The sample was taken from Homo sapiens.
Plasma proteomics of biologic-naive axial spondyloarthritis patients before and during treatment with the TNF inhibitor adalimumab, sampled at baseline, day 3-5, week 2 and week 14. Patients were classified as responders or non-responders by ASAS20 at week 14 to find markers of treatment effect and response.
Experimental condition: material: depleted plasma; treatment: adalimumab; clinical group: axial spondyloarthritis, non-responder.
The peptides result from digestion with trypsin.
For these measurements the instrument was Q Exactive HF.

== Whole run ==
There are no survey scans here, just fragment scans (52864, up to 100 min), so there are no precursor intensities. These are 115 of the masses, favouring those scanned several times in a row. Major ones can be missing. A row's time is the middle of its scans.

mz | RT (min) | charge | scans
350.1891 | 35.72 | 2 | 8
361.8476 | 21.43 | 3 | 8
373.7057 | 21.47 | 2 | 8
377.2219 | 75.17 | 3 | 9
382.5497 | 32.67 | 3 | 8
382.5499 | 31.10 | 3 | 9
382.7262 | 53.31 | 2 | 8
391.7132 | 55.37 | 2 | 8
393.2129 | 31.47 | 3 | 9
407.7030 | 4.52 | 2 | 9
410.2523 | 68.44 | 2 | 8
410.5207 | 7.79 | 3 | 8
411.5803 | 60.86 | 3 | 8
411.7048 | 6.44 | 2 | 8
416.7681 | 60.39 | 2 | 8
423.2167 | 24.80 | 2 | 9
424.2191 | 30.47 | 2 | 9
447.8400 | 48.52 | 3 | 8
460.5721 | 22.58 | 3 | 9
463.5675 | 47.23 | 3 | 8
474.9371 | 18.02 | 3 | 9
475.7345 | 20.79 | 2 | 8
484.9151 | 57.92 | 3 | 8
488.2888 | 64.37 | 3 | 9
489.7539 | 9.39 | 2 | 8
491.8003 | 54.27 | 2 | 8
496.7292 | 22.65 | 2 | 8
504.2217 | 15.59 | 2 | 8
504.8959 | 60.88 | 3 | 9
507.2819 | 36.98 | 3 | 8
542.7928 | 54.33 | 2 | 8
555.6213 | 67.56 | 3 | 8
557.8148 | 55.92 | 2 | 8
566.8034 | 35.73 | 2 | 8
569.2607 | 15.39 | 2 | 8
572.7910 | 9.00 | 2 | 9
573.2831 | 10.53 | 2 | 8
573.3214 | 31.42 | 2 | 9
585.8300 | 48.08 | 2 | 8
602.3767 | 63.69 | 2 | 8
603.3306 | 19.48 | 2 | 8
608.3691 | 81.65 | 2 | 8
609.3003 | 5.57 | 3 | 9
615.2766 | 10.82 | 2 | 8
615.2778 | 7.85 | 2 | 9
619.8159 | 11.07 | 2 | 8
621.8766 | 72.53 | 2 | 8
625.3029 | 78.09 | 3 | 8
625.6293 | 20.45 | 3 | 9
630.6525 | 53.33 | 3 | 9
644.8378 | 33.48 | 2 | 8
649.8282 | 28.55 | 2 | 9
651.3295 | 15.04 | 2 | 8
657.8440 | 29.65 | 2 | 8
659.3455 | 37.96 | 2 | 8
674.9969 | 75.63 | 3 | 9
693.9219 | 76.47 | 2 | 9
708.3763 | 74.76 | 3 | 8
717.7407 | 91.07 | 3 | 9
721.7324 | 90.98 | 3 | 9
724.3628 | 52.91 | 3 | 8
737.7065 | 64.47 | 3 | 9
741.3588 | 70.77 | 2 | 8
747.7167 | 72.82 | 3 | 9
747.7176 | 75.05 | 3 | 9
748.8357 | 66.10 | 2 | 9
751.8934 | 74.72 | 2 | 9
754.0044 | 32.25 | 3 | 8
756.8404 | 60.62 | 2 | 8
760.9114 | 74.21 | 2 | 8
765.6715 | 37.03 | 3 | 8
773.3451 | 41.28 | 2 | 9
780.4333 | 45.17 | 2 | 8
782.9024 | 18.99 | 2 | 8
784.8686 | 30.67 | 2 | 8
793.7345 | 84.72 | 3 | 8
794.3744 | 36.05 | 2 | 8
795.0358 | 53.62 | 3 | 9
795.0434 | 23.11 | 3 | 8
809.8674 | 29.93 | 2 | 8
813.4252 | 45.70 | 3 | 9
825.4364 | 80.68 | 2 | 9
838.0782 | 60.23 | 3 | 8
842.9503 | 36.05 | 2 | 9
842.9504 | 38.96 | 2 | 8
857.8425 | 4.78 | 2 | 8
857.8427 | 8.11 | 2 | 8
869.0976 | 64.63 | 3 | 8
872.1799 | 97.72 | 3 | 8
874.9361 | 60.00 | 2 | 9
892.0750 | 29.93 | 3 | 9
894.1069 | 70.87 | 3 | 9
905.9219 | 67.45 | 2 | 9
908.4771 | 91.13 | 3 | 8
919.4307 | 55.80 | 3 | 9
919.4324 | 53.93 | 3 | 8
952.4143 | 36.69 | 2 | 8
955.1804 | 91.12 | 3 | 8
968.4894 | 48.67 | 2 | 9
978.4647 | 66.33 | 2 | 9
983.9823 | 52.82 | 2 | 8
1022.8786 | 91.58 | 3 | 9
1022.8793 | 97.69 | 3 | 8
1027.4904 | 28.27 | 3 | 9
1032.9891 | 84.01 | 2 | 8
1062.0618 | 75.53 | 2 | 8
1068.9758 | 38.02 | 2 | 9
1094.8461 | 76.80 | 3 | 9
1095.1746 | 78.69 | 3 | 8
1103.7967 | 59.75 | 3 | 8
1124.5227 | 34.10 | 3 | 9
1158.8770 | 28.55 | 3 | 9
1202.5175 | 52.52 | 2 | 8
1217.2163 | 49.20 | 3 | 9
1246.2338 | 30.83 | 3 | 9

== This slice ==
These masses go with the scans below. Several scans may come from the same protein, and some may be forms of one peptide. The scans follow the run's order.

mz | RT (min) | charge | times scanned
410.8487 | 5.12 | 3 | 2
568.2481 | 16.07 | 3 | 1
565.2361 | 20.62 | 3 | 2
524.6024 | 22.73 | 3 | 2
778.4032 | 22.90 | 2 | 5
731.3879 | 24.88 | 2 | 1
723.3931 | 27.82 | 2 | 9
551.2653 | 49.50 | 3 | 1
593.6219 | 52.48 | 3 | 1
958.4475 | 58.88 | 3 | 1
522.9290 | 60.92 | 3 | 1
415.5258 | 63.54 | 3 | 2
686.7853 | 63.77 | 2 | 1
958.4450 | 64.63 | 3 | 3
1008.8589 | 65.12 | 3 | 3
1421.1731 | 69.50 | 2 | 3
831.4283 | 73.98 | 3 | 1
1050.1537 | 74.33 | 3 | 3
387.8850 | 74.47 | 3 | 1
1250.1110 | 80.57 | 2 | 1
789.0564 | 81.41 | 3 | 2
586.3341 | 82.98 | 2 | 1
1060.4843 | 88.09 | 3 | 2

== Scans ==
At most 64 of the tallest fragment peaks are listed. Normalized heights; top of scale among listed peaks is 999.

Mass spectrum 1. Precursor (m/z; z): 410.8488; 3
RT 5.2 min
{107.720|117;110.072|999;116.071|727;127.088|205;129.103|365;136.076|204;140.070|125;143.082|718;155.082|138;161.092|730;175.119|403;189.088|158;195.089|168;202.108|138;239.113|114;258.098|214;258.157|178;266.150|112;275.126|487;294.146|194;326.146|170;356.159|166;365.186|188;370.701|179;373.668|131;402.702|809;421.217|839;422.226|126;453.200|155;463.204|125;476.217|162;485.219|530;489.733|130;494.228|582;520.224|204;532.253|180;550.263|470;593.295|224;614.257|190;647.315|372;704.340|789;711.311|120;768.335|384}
First choice: STHHGPEYM(ox)R
Posterior probability: 99%
Source protein: Hemopexin (HPX, P02790)
Labelled peaks: {"110.072": "imm(H)", "136.076": "imm(Y)", "161.092": "a(2)+", "175.119": "y(1)+", "189.088": "b(2)+", "258.157": "y(2)-CH4SO+", "326.146": "b(3)+", "356.159": "y(5)++", "373.668": "b(7)++", "421.217": "y(3)-CH4SO+", "453.200": "y(7)++", "463.204": "b(4)+", "485.219": "y(3)+", "520.224": "b(5)+", "550.263": "y(4)-CH4SO+", "614.257": "y(4)+", "647.315": "y(5)-CH4SO+", "704.340": "y(6)-CH4SO+", "711.311": "y(5)+", "768.335": "y(6)+"}

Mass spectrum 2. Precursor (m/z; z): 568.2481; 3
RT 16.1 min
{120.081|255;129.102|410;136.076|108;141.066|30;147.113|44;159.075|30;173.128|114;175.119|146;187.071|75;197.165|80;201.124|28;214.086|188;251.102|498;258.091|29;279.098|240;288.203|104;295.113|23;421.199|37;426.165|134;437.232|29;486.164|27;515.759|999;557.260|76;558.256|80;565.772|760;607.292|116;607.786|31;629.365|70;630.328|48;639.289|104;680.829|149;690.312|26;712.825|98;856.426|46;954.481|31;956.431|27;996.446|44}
First choice: DYFM(ox)PC(cam)PGRGHGHR
Posterior probability: 90%
Source protein: Hemopexin (HPX, P02790)
Labelled peaks: {"120.081": "imm(F)", "136.076": "imm(Y)", "175.119": "y(1)+", "251.102": "a(2)+", "258.091": "PC(cam) internal", "279.098": "b(2)+", "295.113": "FM(ox) internal", "426.165": "b(3)+", "437.232": "y(8)++", "557.260": "y(10)-NH3++", "565.772": "y(10)++", "607.292": "y(11)-CH4SO++", "639.289": "y(11)++", "680.829": "y(12)-CH4SO++", "712.825": "y(12)++", "856.426": "y(8)-NH3+"}

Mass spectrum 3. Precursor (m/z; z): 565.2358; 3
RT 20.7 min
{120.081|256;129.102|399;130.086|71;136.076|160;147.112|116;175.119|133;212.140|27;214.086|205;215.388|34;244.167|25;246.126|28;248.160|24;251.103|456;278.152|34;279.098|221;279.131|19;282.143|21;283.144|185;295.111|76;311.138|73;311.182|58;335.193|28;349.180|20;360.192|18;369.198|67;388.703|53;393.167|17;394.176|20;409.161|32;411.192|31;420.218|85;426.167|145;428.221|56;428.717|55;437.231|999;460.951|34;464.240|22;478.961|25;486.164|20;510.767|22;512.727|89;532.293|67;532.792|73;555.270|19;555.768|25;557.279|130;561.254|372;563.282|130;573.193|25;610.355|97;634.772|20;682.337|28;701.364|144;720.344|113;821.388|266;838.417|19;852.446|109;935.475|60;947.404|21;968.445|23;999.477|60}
Relative to scan 2, the neutral mass is about 9.04 Da lighter. Shared peaks include scan 2's b(2)+, b(3)+, y(1)+ and y(8)++. Moved by the same mass, divided by the ion's charge: scan 2's y(10)++ to 561.254, y(11)++ to 634.772.
First choice: DYFM(ox)PC(triox)PGRGHGHR
Posterior probability: 90%
Source protein: Hemopexin (HPX, P02790)
Labelled peaks: {"120.081": "imm(F)", "136.076": "imm(Y)", "175.119": "y(1)+", "251.103": "a(2)+", "279.098": "b(2)+", "282.143": "y(5)++", "283.144": "YF-CO internal", "295.111": "FM(ox) internal", "311.138": "YF internal", "311.182": "PGR internal", "360.192": "y(6)++", "369.198": "y(3)+", "388.703": "y(7)++", "426.167": "b(3)+", "428.717": "y(8)-NH3++", "437.231": "y(8)++", "512.727": "y(9)++", "561.254": "y(10)++", "563.282": "y(5)+", "634.772": "y(11)++"}

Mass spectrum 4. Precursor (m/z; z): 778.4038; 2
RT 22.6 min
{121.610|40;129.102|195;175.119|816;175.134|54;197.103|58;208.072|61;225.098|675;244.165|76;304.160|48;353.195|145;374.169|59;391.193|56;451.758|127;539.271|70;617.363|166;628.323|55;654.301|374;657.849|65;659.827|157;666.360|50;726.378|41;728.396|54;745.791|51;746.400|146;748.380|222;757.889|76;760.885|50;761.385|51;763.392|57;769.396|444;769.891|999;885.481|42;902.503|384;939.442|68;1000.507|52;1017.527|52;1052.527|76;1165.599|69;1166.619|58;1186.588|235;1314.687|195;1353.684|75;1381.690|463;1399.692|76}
First choice: SHKWDRELISER
Posterior probability: 99%
Source protein: Hemopexin (HPX, P02790)
Labelled peaks: {"175.119": "y(1)+", "197.103": "a(2)+", "225.098": "b(2)+", "304.160": "y(2)+", "353.195": "b(3)+", "374.169": "y(3)-NH3+", "391.193": "y(3)+", "451.758": "y(7)++", "539.271": "b(4)+", "617.363": "y(5)+", "654.301": "b(5)+", "657.849": "y(10)-NH3++", "666.360": "y(10)++", "726.378": "y(11)-NH3++", "728.396": "y(6)-H2O+", "746.400": "y(6)+", "769.396": "precursor-H2O++", "769.891": "precursor-NH3++", "885.481": "y(7)-NH3+", "902.503": "y(7)+", "939.442": "b(7)+", "1000.507": "y(8)-NH3+", "1017.527": "y(8)+", "1052.527": "b(8)+", "1165.599": "b(9)+", "1186.588": "y(9)-NH3+", "1314.687": "y(10)-NH3+", "1353.684": "a(11)+", "1381.690": "b(11)+"}

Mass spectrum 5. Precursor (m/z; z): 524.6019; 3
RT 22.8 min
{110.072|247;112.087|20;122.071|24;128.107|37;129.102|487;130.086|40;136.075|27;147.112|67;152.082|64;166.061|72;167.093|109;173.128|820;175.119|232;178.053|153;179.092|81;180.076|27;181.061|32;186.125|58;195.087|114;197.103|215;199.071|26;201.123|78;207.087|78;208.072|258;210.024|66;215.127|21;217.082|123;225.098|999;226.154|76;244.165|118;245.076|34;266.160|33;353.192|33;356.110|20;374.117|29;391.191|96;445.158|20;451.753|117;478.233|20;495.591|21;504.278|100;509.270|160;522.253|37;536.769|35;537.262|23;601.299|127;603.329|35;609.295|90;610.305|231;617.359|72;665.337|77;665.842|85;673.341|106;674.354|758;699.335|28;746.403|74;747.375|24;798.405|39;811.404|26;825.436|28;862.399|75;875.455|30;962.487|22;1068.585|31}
Against scan 4, this peptide measures about 15.99 Da heavier. Shared peaks include that scan's b(2)+, b(3)+, y(1)+, y(3)+, y(5)+, y(6)+ and y(7)++. Shifted by that mass, divided by the ion's charge: that scan's y(10)++ to 674.354.
First choice: SHKW(ox)DRELISER
Posterior probability: 90%
Source protein: Hemopexin (HPX, P02790)
Labelled peaks: {"110.072": "imm(H)", "112.087": "imm(R-NH3)", "173.128": "IS-CO internal", "175.119": "y(1)+", "197.103": "a(2)+", "199.071": "SE-H2O internal", "201.123": "IS internal", "207.087": "b(2)-H2O+", "217.082": "SE internal", "225.098": "b(2)+", "266.160": "HK internal", "353.192": "b(3)+", "391.191": "y(3)+", "451.753": "y(7)++", "495.591": "y(11)+++", "504.278": "y(4)+", "509.270": "y(8)++", "537.262": "b(4)-H2O+", "601.299": "y(9)-H2O++", "610.305": "y(9)++", "617.359": "y(5)+", "665.337": "y(10)-H2O++", "665.842": "y(10)-NH3++", "674.354": "y(10)++", "699.335": "b(11)++", "746.403": "y(6)+"}

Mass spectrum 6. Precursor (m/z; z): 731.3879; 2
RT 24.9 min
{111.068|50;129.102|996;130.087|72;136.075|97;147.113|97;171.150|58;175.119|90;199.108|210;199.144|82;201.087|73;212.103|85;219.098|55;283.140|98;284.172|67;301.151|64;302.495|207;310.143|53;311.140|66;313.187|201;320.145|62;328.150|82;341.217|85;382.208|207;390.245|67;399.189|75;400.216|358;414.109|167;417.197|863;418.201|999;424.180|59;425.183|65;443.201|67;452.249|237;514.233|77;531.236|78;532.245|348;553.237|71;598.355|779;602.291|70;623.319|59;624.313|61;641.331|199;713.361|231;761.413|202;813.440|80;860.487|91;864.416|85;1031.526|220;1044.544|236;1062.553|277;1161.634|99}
First choice: GDKVW(ox)VYPPEKK
Posterior probability: 90%
Source protein: Hemopexin (HPX, P02790)
Labelled peaks: {"129.102": "y(1)-H2O+", "130.087": "y(1)-NH3+", "136.075": "imm(Y)", "147.113": "y(1)+", "283.140": "b(3)-H2O+", "301.151": "b(3)+", "382.208": "b(4)-H2O+", "400.216": "b(4)+", "452.249": "PPEK internal", "598.355": "y(5)+", "602.291": "b(5)+", "761.413": "y(6)+", "860.487": "y(7)+", "864.416": "b(7)+", "1044.544": "y(8)-H2O+", "1062.553": "y(8)+", "1161.634": "y(9)+"}

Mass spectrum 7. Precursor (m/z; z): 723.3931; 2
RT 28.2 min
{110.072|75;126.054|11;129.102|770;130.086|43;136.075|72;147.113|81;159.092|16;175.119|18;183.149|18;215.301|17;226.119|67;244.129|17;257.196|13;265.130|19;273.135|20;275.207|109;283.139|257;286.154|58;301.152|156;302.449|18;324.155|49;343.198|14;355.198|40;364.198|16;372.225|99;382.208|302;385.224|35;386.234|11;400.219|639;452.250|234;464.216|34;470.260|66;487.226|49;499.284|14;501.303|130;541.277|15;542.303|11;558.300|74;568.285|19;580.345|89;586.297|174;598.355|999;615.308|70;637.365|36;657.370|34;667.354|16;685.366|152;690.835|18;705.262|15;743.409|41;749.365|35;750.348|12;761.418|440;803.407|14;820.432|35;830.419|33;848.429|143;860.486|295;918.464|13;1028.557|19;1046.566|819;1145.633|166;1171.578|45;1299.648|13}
Against scan 6, the neutral mass is about 15.99 Da lighter. Recurring here: scan 6's b(3)+, b(4)+, y(1)+, y(5)+, y(6)+ and y(7)+. Moved by the same mass: scan 6's b(5)+ to 586.297, b(7)+ to 848.429, y(8)+ to 1046.566, y(9)+ to 1145.633.
First choice: GDKVWVYPPEKK
Posterior probability: 99%
Source protein: Hemopexin (HPX, P02790)
Labelled peaks: {"129.102": "y(1)-H2O+", "130.086": "y(1)-NH3+", "136.075": "imm(Y)", "147.113": "y(1)+", "159.092": "imm(W)", "244.129": "DK internal", "257.196": "y(2)-H2O+", "275.207": "y(2)+", "283.139": "b(3)-H2O+", "286.154": "VW internal", "301.152": "b(3)+", "324.155": "PPE internal", "343.198": "DKV internal", "355.198": "PEK internal", "372.225": "a(4)+", "382.208": "b(4)-H2O+", "385.224": "VWV internal", "400.219": "b(4)+", "452.250": "PPEK internal", "501.303": "y(4)+", "558.300": "a(5)+", "568.285": "b(5)-H2O+", "580.345": "y(5)-H2O+", "586.297": "b(5)+", "598.355": "y(5)+", "637.365": "y(10)++", "657.370": "a(6)+", "667.354": "b(6)-H2O+", "685.366": "b(6)+", "743.409": "y(6)-H2O+", "761.418": "y(6)+", "820.432": "a(7)+", "830.419": "b(7)-H2O+", "848.429": "b(7)+", "860.486": "y(7)+", "1028.557": "y(8)-H2O+", "1046.566": "y(8)+", "1145.633": "y(9)+", "1171.578": "b(10)+"}

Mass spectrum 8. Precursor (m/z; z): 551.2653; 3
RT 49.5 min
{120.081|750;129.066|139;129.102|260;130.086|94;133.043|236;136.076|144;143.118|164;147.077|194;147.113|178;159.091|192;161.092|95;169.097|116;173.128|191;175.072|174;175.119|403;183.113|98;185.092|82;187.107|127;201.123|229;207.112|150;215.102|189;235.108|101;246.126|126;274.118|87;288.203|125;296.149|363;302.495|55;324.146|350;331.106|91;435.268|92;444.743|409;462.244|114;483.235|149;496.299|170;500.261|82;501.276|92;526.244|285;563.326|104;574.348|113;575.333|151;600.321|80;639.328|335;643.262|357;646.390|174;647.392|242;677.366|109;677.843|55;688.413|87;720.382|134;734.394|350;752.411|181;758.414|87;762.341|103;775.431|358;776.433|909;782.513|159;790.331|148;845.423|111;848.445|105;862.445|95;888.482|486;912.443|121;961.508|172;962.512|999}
First choice: RYYC(cam)FQGNQFLR
Posterior probability: 99%
Source protein: Hemopexin (HPX, P02790)
Labelled peaks: {"120.081": "imm(F)", "133.043": "imm(C(cam))", "136.076": "imm(Y)", "175.119": "y(1)+", "288.203": "y(2)+", "435.268": "y(3)+", "483.235": "b(3)+", "563.326": "y(4)+", "643.262": "b(4)+", "677.366": "y(5)+", "734.394": "y(6)+", "790.331": "b(5)+", "845.423": "y(7)-NH3+", "862.445": "y(7)+"}

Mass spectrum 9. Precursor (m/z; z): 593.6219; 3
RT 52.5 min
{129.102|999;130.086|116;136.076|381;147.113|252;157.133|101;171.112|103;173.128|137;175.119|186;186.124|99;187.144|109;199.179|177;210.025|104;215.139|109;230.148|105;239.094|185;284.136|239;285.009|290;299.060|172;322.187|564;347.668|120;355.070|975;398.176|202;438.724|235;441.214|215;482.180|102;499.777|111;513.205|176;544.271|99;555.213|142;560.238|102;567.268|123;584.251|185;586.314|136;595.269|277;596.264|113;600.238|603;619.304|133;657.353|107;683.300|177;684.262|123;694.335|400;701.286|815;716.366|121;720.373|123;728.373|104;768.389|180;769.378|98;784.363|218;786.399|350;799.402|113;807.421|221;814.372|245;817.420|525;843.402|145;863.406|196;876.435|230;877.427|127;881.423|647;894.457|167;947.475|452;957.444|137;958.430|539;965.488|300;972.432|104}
First choice: C(cam)SPHLVLSALTSDNHGA
Posterior probability: 99%
Source protein: Hemopexin (HPX, P02790)
Labelled peaks: {"284.136": "y(3)+", "347.668": "b(6)++", "398.176": "y(4)+", "438.724": "b(8)-H2O++", "482.180": "b(4)+", "513.205": "y(5)+", "567.268": "a(5)+", "595.269": "b(5)+", "600.238": "y(6)+", "684.262": "y(7)-NH3+", "694.335": "b(6)+", "701.286": "y(7)+", "807.421": "b(7)+", "814.372": "y(8)+", "876.435": "b(8)-H2O+", "894.457": "b(8)+", "947.475": "b(9)-H2O+", "965.488": "b(9)+", "972.432": "y(10)+"}

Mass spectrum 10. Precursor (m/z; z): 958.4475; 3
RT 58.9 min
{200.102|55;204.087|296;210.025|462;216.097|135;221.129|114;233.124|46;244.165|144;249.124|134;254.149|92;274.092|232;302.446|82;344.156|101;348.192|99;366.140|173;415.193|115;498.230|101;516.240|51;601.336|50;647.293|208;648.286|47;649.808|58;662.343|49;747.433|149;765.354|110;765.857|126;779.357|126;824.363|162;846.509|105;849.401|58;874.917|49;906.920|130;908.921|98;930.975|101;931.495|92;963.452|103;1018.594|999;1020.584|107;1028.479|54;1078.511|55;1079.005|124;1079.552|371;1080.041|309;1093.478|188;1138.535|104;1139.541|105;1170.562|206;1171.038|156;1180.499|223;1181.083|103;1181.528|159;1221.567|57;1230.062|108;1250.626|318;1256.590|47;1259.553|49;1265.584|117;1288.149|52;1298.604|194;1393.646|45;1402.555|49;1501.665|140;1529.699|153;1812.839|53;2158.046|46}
First choice: SGAQATW(ox)TELPWPHEKVDGALC(cam)M(ox)EK
Posterior probability: 40%
Source protein: Hemopexin (HPX, P02790), if the peptide is right
Labelled peaks: {"216.097": "b(3)+", "344.156": "b(4)+", "415.193": "b(5)+", "498.230": "b(6)-H2O+", "516.240": "b(6)+", "647.293": "PWPHE internal", "765.354": "y(13)++", "765.857": "y(13)++ isotope", "824.363": "y(7)+", "849.401": "y(14)-H2O++", "874.917": "y(15)-CH4SO++", "906.920": "y(15)++", "963.452": "y(16)++", "1078.511": "y(18)++", "1079.005": "y(18)++ isotope", "1171.038": "y(19)-NH3++", "1221.567": "y(20)-NH3++", "1230.062": "y(20)++", "1256.590": "y(21)-H2O++", "1265.584": "y(21)++", "1393.646": "y(24)++", "1529.699": "y(13)+", "1812.839": "y(15)+"}

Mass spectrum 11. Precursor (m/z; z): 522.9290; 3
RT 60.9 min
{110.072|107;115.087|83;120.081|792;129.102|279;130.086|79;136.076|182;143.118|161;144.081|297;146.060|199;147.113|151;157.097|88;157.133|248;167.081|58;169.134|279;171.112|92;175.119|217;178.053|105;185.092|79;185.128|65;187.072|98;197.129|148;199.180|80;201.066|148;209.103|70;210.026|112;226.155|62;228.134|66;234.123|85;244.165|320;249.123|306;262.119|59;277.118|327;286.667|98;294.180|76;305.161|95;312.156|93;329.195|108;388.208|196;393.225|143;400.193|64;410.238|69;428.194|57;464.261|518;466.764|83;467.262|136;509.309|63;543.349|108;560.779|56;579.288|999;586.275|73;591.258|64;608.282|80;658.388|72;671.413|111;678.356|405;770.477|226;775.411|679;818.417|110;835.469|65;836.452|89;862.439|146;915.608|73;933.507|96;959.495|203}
First choice: W(diox)KNFPSPVDAAFR
Posterior probability: 80%
Source protein: Hemopexin (HPX, P02790), if the peptide is right
Labelled peaks: {"120.081": "imm(F)", "157.097": "PS-CO internal", "167.081": "PS-H2O internal", "169.134": "PV-CO internal", "175.119": "y(1)+", "185.092": "PS internal", "187.072": "DA internal", "197.129": "PV internal", "234.123": "NF-CO internal", "262.119": "NF internal", "305.161": "y(2)-NH3+", "312.156": "PVD internal", "388.208": "y(7)++", "393.225": "y(3)+", "464.261": "y(4)+", "579.288": "y(5)+", "591.258": "b(4)-NH3+", "608.282": "b(4)+", "678.356": "y(6)+", "775.411": "y(7)+", "862.439": "y(8)+", "959.495": "y(9)+"}

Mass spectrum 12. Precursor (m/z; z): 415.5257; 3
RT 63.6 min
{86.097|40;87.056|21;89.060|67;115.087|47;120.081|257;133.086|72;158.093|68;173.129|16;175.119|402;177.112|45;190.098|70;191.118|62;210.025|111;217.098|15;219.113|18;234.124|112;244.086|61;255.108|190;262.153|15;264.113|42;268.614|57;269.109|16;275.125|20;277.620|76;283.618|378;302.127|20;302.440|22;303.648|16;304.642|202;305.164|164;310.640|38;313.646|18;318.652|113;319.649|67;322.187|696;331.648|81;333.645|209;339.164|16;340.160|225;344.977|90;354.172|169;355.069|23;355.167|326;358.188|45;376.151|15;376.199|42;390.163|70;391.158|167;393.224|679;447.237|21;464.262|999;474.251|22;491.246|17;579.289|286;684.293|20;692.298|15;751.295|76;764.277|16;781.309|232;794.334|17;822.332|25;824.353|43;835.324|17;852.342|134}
First choice: NFPSPVDAAFR + an aluminium ion in place of three protons (+23.958 Da) (site open)
Posterior probability: 90%
Source protein: Hemopexin (HPX, P02790)
Labelled peaks: {"87.056": "a(1)+", "120.081": "imm(F)", "158.093": "y(1)-NH3+", "175.119": "y(1)+", "191.118": "AF-CO internal", "219.113": "AF internal", "234.124": "a(2)+", "302.127": "y(5)++", "305.164": "y(2)-NH3+", "322.187": "y(2)+", "376.199": "y(3)-NH3+", "393.224": "y(3)+", "447.237": "y(4)-NH3+", "464.262": "y(4)+", "764.277": "b(7)-NH3+", "781.309": "b(7)+", "824.353": "a(8)+", "835.324": "b(8)-NH3+", "852.342": "b(8)+"}

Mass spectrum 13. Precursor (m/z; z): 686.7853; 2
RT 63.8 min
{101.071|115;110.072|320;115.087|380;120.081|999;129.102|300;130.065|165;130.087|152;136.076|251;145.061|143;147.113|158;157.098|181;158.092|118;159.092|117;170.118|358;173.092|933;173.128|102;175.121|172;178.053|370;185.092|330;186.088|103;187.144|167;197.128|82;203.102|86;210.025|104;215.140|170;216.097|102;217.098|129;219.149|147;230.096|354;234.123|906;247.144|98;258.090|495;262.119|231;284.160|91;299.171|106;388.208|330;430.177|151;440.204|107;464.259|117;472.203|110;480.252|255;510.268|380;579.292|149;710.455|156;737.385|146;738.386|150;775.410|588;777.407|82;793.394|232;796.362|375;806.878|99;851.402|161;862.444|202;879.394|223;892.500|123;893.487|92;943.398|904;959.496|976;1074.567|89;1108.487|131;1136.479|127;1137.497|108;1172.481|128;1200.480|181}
First choice: DVRDYFM(ox)PC(cam)PG
Posterior probability: 30%
Source protein: Hemopexin (HPX, P02790), if the peptide is right
Labelled peaks: {"120.081": "imm(F)", "136.076": "imm(Y)", "173.092": "y(2)+", "430.177": "y(4)+", "472.203": "b(7)++", "796.362": "b(6)+", "879.394": "b(7)-CH4SO+", "943.398": "b(7)+", "1136.479": "b(9)-CH4SO+", "1172.481": "a(9)+", "1200.480": "b(9)+"}

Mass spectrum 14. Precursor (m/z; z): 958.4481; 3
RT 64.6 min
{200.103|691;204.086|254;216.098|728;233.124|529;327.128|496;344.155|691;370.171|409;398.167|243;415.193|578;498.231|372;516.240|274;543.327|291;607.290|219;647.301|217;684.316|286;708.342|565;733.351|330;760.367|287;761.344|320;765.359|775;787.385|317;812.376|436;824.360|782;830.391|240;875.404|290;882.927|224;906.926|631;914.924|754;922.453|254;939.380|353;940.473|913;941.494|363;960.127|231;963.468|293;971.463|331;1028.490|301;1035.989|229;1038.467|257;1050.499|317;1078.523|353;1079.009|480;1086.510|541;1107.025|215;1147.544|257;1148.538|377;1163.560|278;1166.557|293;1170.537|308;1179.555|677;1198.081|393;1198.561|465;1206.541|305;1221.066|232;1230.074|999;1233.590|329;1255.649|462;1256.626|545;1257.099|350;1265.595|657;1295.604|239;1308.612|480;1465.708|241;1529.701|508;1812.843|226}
First choice: SGAQATWTELPW(ox)PHEKVDGALC(cam)M(ox)EK
Posterior probability: 40%
Source protein: Hemopexin (HPX, P02790), if the peptide is right
Labelled peaks: {"200.103": "AQ internal", "216.098": "b(3)+", "327.128": "b(4)-NH3+", "344.155": "b(4)+", "398.167": "b(5)-NH3+", "415.193": "b(5)+", "498.231": "b(6)-H2O+", "516.240": "b(6)+", "684.316": "b(7)-H2O+", "760.367": "y(7)-CH4SO+", "765.359": "y(13)++", "824.360": "y(7)+", "882.927": "y(15)-CH4SO++", "914.924": "y(15)++", "939.380": "y(8)+", "971.463": "y(16)++", "1035.989": "y(17)++", "1038.467": "y(9)+", "1086.510": "y(18)++", "1147.544": "y(19)-CH4SO++", "1148.538": "y(10)-H2O+", "1166.557": "y(10)+", "1170.537": "y(19)-H2O++", "1179.555": "y(19)++", "1198.081": "y(20)-CH4SO++", "1221.066": "y(20)-H2O++", "1230.074": "y(20)++", "1233.590": "y(21)-CH4SO++", "1257.099": "y(21)-NH3++", "1265.595": "y(21)++", "1295.604": "y(11)+", "1465.708": "y(13)-CH4SO+", "1529.701": "y(13)+"}

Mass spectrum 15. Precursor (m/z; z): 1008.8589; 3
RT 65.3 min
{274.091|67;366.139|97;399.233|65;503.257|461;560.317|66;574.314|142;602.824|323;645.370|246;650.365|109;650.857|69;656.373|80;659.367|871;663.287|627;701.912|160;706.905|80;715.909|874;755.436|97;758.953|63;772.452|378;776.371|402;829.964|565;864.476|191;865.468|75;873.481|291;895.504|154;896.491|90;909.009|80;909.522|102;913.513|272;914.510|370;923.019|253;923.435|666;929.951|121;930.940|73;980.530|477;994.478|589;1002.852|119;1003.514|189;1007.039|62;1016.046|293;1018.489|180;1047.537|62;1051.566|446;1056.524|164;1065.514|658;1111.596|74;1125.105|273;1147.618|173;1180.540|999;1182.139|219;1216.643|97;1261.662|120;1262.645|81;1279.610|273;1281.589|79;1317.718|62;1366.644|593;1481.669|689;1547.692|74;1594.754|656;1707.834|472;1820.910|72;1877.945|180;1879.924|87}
First choice: RLEKEVGTPHGIILDSVDAAFIC(cam)PGSSR
Posterior probability: 99%
Source protein: Hemopexin (HPX, P02790)
Labelled peaks: {"399.233": "b(3)+", "503.257": "y(5)+", "574.314": "b(10)++", "602.824": "b(11)++", "650.365": "b(12)-H2O++", "650.857": "b(12)-NH3++", "656.373": "b(5)+", "659.367": "b(12)++", "663.287": "y(6)+", "706.905": "b(13)-H2O++", "715.909": "b(13)++", "755.436": "b(6)+", "772.452": "b(14)++", "776.371": "y(7)+", "829.964": "b(15)++", "864.476": "b(16)-H2O++", "873.481": "b(16)++", "895.504": "b(8)-H2O+", "896.491": "b(8)-NH3+", "913.513": "b(8)+", "923.019": "b(17)++", "923.435": "y(8)+", "980.530": "b(18)++", "994.478": "y(9)+", "1002.852": "precursor-H2O+++", "1007.039": "b(19)-H2O++", "1016.046": "b(19)++", "1051.566": "b(20)++", "1056.524": "y(20)++", "1065.514": "y(10)+", "1125.105": "b(21)++", "1147.618": "b(10)+", "1180.540": "y(11)+", "1261.662": "b(23)++", "1279.610": "y(12)+", "1317.718": "b(12)+", "1366.644": "y(13)+", "1481.669": "y(14)+", "1594.754": "y(15)+", "1707.834": "y(16)+", "1820.910": "y(17)+", "1877.945": "y(18)+"}

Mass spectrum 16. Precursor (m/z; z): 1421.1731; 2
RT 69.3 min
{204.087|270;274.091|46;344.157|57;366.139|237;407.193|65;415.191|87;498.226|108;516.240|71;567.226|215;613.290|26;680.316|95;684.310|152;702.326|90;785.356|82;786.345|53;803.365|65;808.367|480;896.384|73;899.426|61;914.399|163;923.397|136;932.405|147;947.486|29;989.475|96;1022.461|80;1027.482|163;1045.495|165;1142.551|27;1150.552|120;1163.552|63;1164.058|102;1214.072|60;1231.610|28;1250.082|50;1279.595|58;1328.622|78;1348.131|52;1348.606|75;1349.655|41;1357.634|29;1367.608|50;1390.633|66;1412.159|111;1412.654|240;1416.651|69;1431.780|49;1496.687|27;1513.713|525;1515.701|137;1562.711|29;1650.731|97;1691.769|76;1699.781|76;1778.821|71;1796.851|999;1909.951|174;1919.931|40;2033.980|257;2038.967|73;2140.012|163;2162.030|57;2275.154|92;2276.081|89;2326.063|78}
First choice: SGAQATWTELPWPHEKVDGALC(cam)MEK
Posterior probability: 99%
Source protein: Hemopexin (HPX, P02790)
Labelled peaks: {"344.157": "b(4)+", "407.193": "y(3)+", "415.191": "b(5)+", "498.226": "b(6)-H2O+", "516.240": "b(6)+", "567.226": "y(4)+", "680.316": "y(5)+", "684.310": "b(7)-H2O+", "702.326": "b(7)+", "785.356": "b(8)-H2O+", "786.345": "b(8)-NH3+", "803.365": "b(8)+", "808.367": "y(7)+", "914.399": "b(9)-H2O+", "923.397": "y(8)+", "932.405": "b(9)+", "1022.461": "y(9)+", "1027.482": "b(10)-H2O+", "1045.495": "b(10)+", "1142.551": "b(11)+", "1150.552": "y(10)+", "1163.552": "y(19)++", "1164.058": "y(19)++ isotope", "1214.072": "y(20)++", "1279.595": "y(11)+", "1328.622": "b(12)+", "1348.131": "b(24)++", "1412.159": "precursor-H2O++", "1412.654": "precursor-NH3++", "1416.651": "y(12)+", "1496.687": "y(13)-NH3+", "1513.713": "y(13)+", "1562.711": "b(14)+", "1691.769": "b(15)+", "1699.781": "y(14)+", "1778.821": "y(15)-H2O+", "1796.851": "y(15)+", "1909.951": "y(16)+", "2033.980": "b(18)+", "2038.967": "y(17)+", "2140.012": "y(18)+", "2162.030": "b(20)+", "2275.154": "b(21)+", "2326.063": "y(19)+"}

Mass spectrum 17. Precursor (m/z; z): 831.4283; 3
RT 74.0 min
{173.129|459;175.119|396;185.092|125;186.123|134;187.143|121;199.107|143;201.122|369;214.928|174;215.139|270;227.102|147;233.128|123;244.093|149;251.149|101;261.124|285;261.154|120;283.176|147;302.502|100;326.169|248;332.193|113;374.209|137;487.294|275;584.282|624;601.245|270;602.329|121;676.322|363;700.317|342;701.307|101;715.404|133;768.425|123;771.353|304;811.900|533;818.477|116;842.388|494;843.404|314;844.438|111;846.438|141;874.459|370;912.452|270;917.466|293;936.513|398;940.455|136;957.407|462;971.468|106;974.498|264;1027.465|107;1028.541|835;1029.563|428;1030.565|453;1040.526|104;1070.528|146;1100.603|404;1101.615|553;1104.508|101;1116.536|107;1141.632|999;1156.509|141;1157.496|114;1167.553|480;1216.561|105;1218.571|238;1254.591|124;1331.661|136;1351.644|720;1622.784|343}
First choice: KLLQDEFPGIPSPLDAAVEC(cam)HR
Posterior probability: 99%
Source protein: Hemopexin (HPX, P02790)
Labelled peaks: {"175.119": "y(1)+", "185.092": "PS internal", "244.093": "QD internal", "326.169": "PLD internal", "584.282": "y(10)++", "601.245": "y(4)+", "676.322": "y(12)++", "700.317": "y(5)+", "768.425": "b(14)++", "771.353": "y(6)+", "842.388": "y(7)+", "874.459": "b(7)+", "957.407": "y(8)+", "1028.541": "b(9)+", "1141.632": "b(10)+", "1167.553": "y(10)+", "1254.591": "y(11)+", "1351.644": "y(12)+"}

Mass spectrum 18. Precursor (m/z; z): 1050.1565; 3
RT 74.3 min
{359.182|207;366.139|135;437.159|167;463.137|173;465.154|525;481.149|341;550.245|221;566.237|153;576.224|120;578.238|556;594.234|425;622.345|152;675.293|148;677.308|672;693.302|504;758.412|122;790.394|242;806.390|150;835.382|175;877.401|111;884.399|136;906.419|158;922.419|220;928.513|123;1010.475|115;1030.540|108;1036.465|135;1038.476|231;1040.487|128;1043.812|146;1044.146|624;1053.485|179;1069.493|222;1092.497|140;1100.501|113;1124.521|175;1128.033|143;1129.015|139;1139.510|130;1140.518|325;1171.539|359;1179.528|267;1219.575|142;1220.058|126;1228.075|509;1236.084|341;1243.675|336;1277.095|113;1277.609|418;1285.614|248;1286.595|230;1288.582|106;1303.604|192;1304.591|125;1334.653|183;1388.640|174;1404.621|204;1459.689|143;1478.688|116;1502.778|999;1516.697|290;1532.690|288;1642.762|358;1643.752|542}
First choice: C(cam)SPHLVLSALTSDNHGATYAFSGTHYWR
Posterior probability: 90%
Source protein: Hemopexin (HPX, P02790)
Labelled peaks: {"884.399": "y(15)++", "906.419": "y(7)+", "1036.465": "y(8)-NH3+", "1044.146": "precursor-H2O+++", "1053.485": "y(8)+", "1092.497": "y(19)++", "1124.521": "y(9)+", "1128.033": "y(20)++", "1171.539": "y(21)++", "1219.575": "y(22)-NH3++", "1228.075": "y(22)++", "1236.084": "b(24)-NH3++", "1277.609": "y(23)++", "1304.591": "b(25)-NH3++", "1388.640": "y(11)+", "1459.689": "y(12)+", "1478.688": "b(14)-NH3+", "1516.697": "y(13)+"}

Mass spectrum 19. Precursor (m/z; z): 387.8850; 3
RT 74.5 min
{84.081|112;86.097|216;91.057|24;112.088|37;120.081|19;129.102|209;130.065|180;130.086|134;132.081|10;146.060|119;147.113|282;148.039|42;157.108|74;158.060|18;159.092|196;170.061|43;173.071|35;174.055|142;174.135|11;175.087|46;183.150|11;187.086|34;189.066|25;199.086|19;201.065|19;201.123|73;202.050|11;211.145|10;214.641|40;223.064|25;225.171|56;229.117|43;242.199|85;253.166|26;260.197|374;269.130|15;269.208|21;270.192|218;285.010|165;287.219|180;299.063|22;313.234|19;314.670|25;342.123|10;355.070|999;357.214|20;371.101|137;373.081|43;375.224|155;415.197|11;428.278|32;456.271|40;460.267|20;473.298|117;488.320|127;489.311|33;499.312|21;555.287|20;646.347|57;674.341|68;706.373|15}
First choice: RLWW(diox)LDLK
Posterior probability: 90%
Source protein: Hemopexin (HPX, P02790)
Labelled peaks: {"84.081": "imm(K-NH3)", "86.097": "imm(L/I)", "112.088": "imm(R-NH3)", "129.102": "y(1)-H2O+", "130.086": "y(1)-NH3+", "147.113": "y(1)+", "159.092": "imm(W)", "242.199": "a(2)+", "253.166": "b(2)-NH3+", "260.197": "y(2)+", "270.192": "b(2)+", "357.214": "y(3)-H2O+", "375.224": "y(3)+", "428.278": "a(3)+", "456.271": "b(3)+", "646.347": "a(4)+", "674.341": "b(4)+", "706.373": "y(5)+"}

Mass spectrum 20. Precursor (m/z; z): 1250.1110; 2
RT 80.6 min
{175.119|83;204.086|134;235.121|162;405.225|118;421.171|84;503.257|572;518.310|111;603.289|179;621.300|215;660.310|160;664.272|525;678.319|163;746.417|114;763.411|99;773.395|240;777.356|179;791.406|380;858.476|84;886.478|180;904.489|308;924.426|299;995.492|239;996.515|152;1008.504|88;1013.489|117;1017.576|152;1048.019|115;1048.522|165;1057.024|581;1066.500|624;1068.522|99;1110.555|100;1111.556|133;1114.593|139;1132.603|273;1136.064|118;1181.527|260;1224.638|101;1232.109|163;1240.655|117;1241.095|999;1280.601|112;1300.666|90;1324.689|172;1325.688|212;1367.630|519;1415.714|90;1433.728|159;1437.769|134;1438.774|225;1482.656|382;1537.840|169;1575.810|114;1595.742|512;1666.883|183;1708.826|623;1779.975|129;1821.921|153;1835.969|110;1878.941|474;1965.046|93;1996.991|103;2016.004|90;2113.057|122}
First choice: unknown

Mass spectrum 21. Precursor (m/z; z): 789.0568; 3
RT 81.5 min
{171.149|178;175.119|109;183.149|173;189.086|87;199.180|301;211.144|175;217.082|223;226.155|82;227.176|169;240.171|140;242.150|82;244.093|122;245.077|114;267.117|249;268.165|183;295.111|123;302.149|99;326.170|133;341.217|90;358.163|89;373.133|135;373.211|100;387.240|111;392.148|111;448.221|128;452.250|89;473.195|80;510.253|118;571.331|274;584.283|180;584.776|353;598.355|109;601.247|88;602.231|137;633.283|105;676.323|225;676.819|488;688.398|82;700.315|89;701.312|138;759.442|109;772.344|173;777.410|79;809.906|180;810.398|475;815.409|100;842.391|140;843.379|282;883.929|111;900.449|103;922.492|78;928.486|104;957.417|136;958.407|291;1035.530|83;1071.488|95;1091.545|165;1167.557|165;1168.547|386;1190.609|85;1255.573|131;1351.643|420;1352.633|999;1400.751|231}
First choice: no confident match

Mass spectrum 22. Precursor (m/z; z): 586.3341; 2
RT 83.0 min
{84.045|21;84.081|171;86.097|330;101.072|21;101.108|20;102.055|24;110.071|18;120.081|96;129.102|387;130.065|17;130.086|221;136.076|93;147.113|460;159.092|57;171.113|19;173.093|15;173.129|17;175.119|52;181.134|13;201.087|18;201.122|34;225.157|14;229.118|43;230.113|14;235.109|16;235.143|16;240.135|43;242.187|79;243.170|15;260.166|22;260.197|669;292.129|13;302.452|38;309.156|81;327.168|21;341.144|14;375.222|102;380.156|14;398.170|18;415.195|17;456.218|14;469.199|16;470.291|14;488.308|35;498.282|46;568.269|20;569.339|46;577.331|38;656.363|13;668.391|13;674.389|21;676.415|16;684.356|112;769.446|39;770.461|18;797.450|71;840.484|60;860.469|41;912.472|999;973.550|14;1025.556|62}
Relative to scan 19, the neutral mass is about 10.02 Da heavier. Shared peaks include scan 19's y(1)+, y(2)+ and y(3)+. Moved by the same mass: that scan's b(4)+ to 684.356.
First choice: (ac)-RLWWLDLK
Posterior probability: 85%
Source protein: Hemopexin (HPX, P02790)
Labelled peaks: {"84.081": "imm(K-NH3)", "86.097": "imm(L/I)", "101.108": "imm(K)", "129.102": "y(1)-H2O+", "130.086": "y(1)-NH3+", "147.113": "y(1)+", "159.092": "imm(W)", "201.122": "LD-CO internal", "229.118": "LD internal", "242.187": "y(2)-H2O+", "243.170": "y(2)-NH3+", "260.197": "y(2)+", "375.222": "y(3)+", "415.195": "WLD internal", "470.291": "a(3)+", "488.308": "y(4)+", "498.282": "b(3)+", "577.331": "precursor-H2O++", "656.363": "a(4)+", "674.389": "y(5)+", "684.356": "b(4)+", "769.446": "a(5)+", "797.450": "b(5)+", "860.469": "y(6)+", "912.472": "b(6)+", "973.550": "y(7)+", "1025.556": "b(7)+"}

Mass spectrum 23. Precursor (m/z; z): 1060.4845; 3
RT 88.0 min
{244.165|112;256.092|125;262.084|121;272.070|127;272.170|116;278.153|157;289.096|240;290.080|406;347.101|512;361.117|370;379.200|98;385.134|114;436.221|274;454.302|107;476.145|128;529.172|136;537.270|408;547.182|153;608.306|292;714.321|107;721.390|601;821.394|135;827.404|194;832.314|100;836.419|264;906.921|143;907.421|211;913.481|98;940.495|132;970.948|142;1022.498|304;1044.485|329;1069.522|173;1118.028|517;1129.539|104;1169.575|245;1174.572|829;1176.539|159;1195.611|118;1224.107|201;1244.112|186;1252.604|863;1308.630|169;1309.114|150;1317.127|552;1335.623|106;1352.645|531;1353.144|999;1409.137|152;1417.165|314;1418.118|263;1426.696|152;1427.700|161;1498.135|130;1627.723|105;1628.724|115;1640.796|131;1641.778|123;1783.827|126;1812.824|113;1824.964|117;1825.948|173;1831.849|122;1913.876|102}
First choice: GEC(cam)Q(deam)AEGVLFFQGDREWFWDLATGTMK
Posterior probability: 99%
Source protein: Hemopexin (HPX, P02790)
Labelled peaks: {"262.084": "EC(cam)-CO internal", "272.070": "EC(cam)-H2O internal", "278.153": "y(2)+", "290.080": "EC(cam) internal", "347.101": "b(3)+", "361.117": "C(cam)Q(deam)A internal", "379.200": "y(3)+", "436.221": "y(4)+", "476.145": "b(4)+", "529.172": "b(5)-H2O+", "537.270": "y(5)+", "547.182": "b(5)+", "608.306": "y(6)+", "721.390": "y(7)+", "832.314": "b(8)+", "836.419": "y(8)+", "906.921": "y(15)++", "907.421": "y(15)++ isotope", "970.948": "y(16)++", "1022.498": "y(9)+", "1044.485": "y(17)++", "1118.028": "y(18)++", "1169.575": "y(10)+", "1174.572": "y(19)++", "1224.107": "y(20)++", "1252.604": "y(21)++", "1317.127": "y(22)++", "1352.645": "y(23)++", "1353.144": "y(23)++ isotope", "1417.165": "y(24)++", "1640.796": "y(13)+", "1812.824": "y(15)+"}

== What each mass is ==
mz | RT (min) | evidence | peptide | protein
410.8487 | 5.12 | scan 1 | STHHGPEYM(ox)R | HPX
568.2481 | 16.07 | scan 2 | DYFM(ox)PC(cam)PGRGHGHR | HPX
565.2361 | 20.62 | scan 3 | DYFM(ox)PC(triox)PGRGHGHR | HPX
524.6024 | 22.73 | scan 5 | SHKW(ox)DRELISER | HPX
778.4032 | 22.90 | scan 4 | SHKWDRELISER | HPX
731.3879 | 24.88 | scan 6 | GDKVW(ox)VYPPEKK | HPX
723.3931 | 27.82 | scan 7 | GDKVWVYPPEKK | HPX
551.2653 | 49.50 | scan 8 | RYYC(cam)FQGNQFLR | HPX
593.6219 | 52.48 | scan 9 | C(cam)SPHLVLSALTSDNHGA | HPX
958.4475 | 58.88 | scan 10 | SGAQATW(ox)TELPWPHEKVDGALC(cam)M(ox)EK (only a guess) | HPX, if the peptide is right
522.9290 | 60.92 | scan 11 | W(diox)KNFPSPVDAAFR (uncertain) | HPX, if the peptide is right
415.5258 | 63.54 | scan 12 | NFPSPVDAAFR plus an aluminium ion in place of three protons (+23.958 Da), site not determined | HPX
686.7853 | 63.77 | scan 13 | DVRDYFM(ox)PC(cam)PG (only a guess) | HPX, if the peptide is right
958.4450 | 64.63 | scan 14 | SGAQATWTELPW(ox)PHEKVDGALC(cam)M(ox)EK (only a guess) | HPX, if the peptide is right
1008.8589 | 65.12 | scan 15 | RLEKEVGTPHGIILDSVDAAFIC(cam)PGSSR | HPX
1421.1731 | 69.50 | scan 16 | SGAQATWTELPWPHEKVDGALC(cam)MEK | HPX
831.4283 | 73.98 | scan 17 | KLLQDEFPGIPSPLDAAVEC(cam)HR | HPX
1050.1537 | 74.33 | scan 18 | C(cam)SPHLVLSALTSDNHGATYAFSGTHYWR | HPX
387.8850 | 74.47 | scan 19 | RLWW(diox)LDLK | HPX
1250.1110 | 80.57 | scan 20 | unknown | -
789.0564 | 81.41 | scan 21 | unknown | -
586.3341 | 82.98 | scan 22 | (ac)-RLWWLDLK | HPX
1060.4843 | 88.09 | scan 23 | GEC(cam)Q(deam)AEGVLFFQGDREWFWDLATGTMK | HPX

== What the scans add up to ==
- Scans 1, 2, 3, 4, 5, 6, 7, 8, 9, 12, 15, 16, 17, 18, 19, 22 and 23: 13 peptides of Hemopexin (HPX, P02790). These scans cover residues 78-89, 92-102, 113-124, 130-178, 197-208, 226-239, 247-284, 344-371 and 379-411 of its 462 residues. Scans 10, 11, 13 and 14 may belong here too.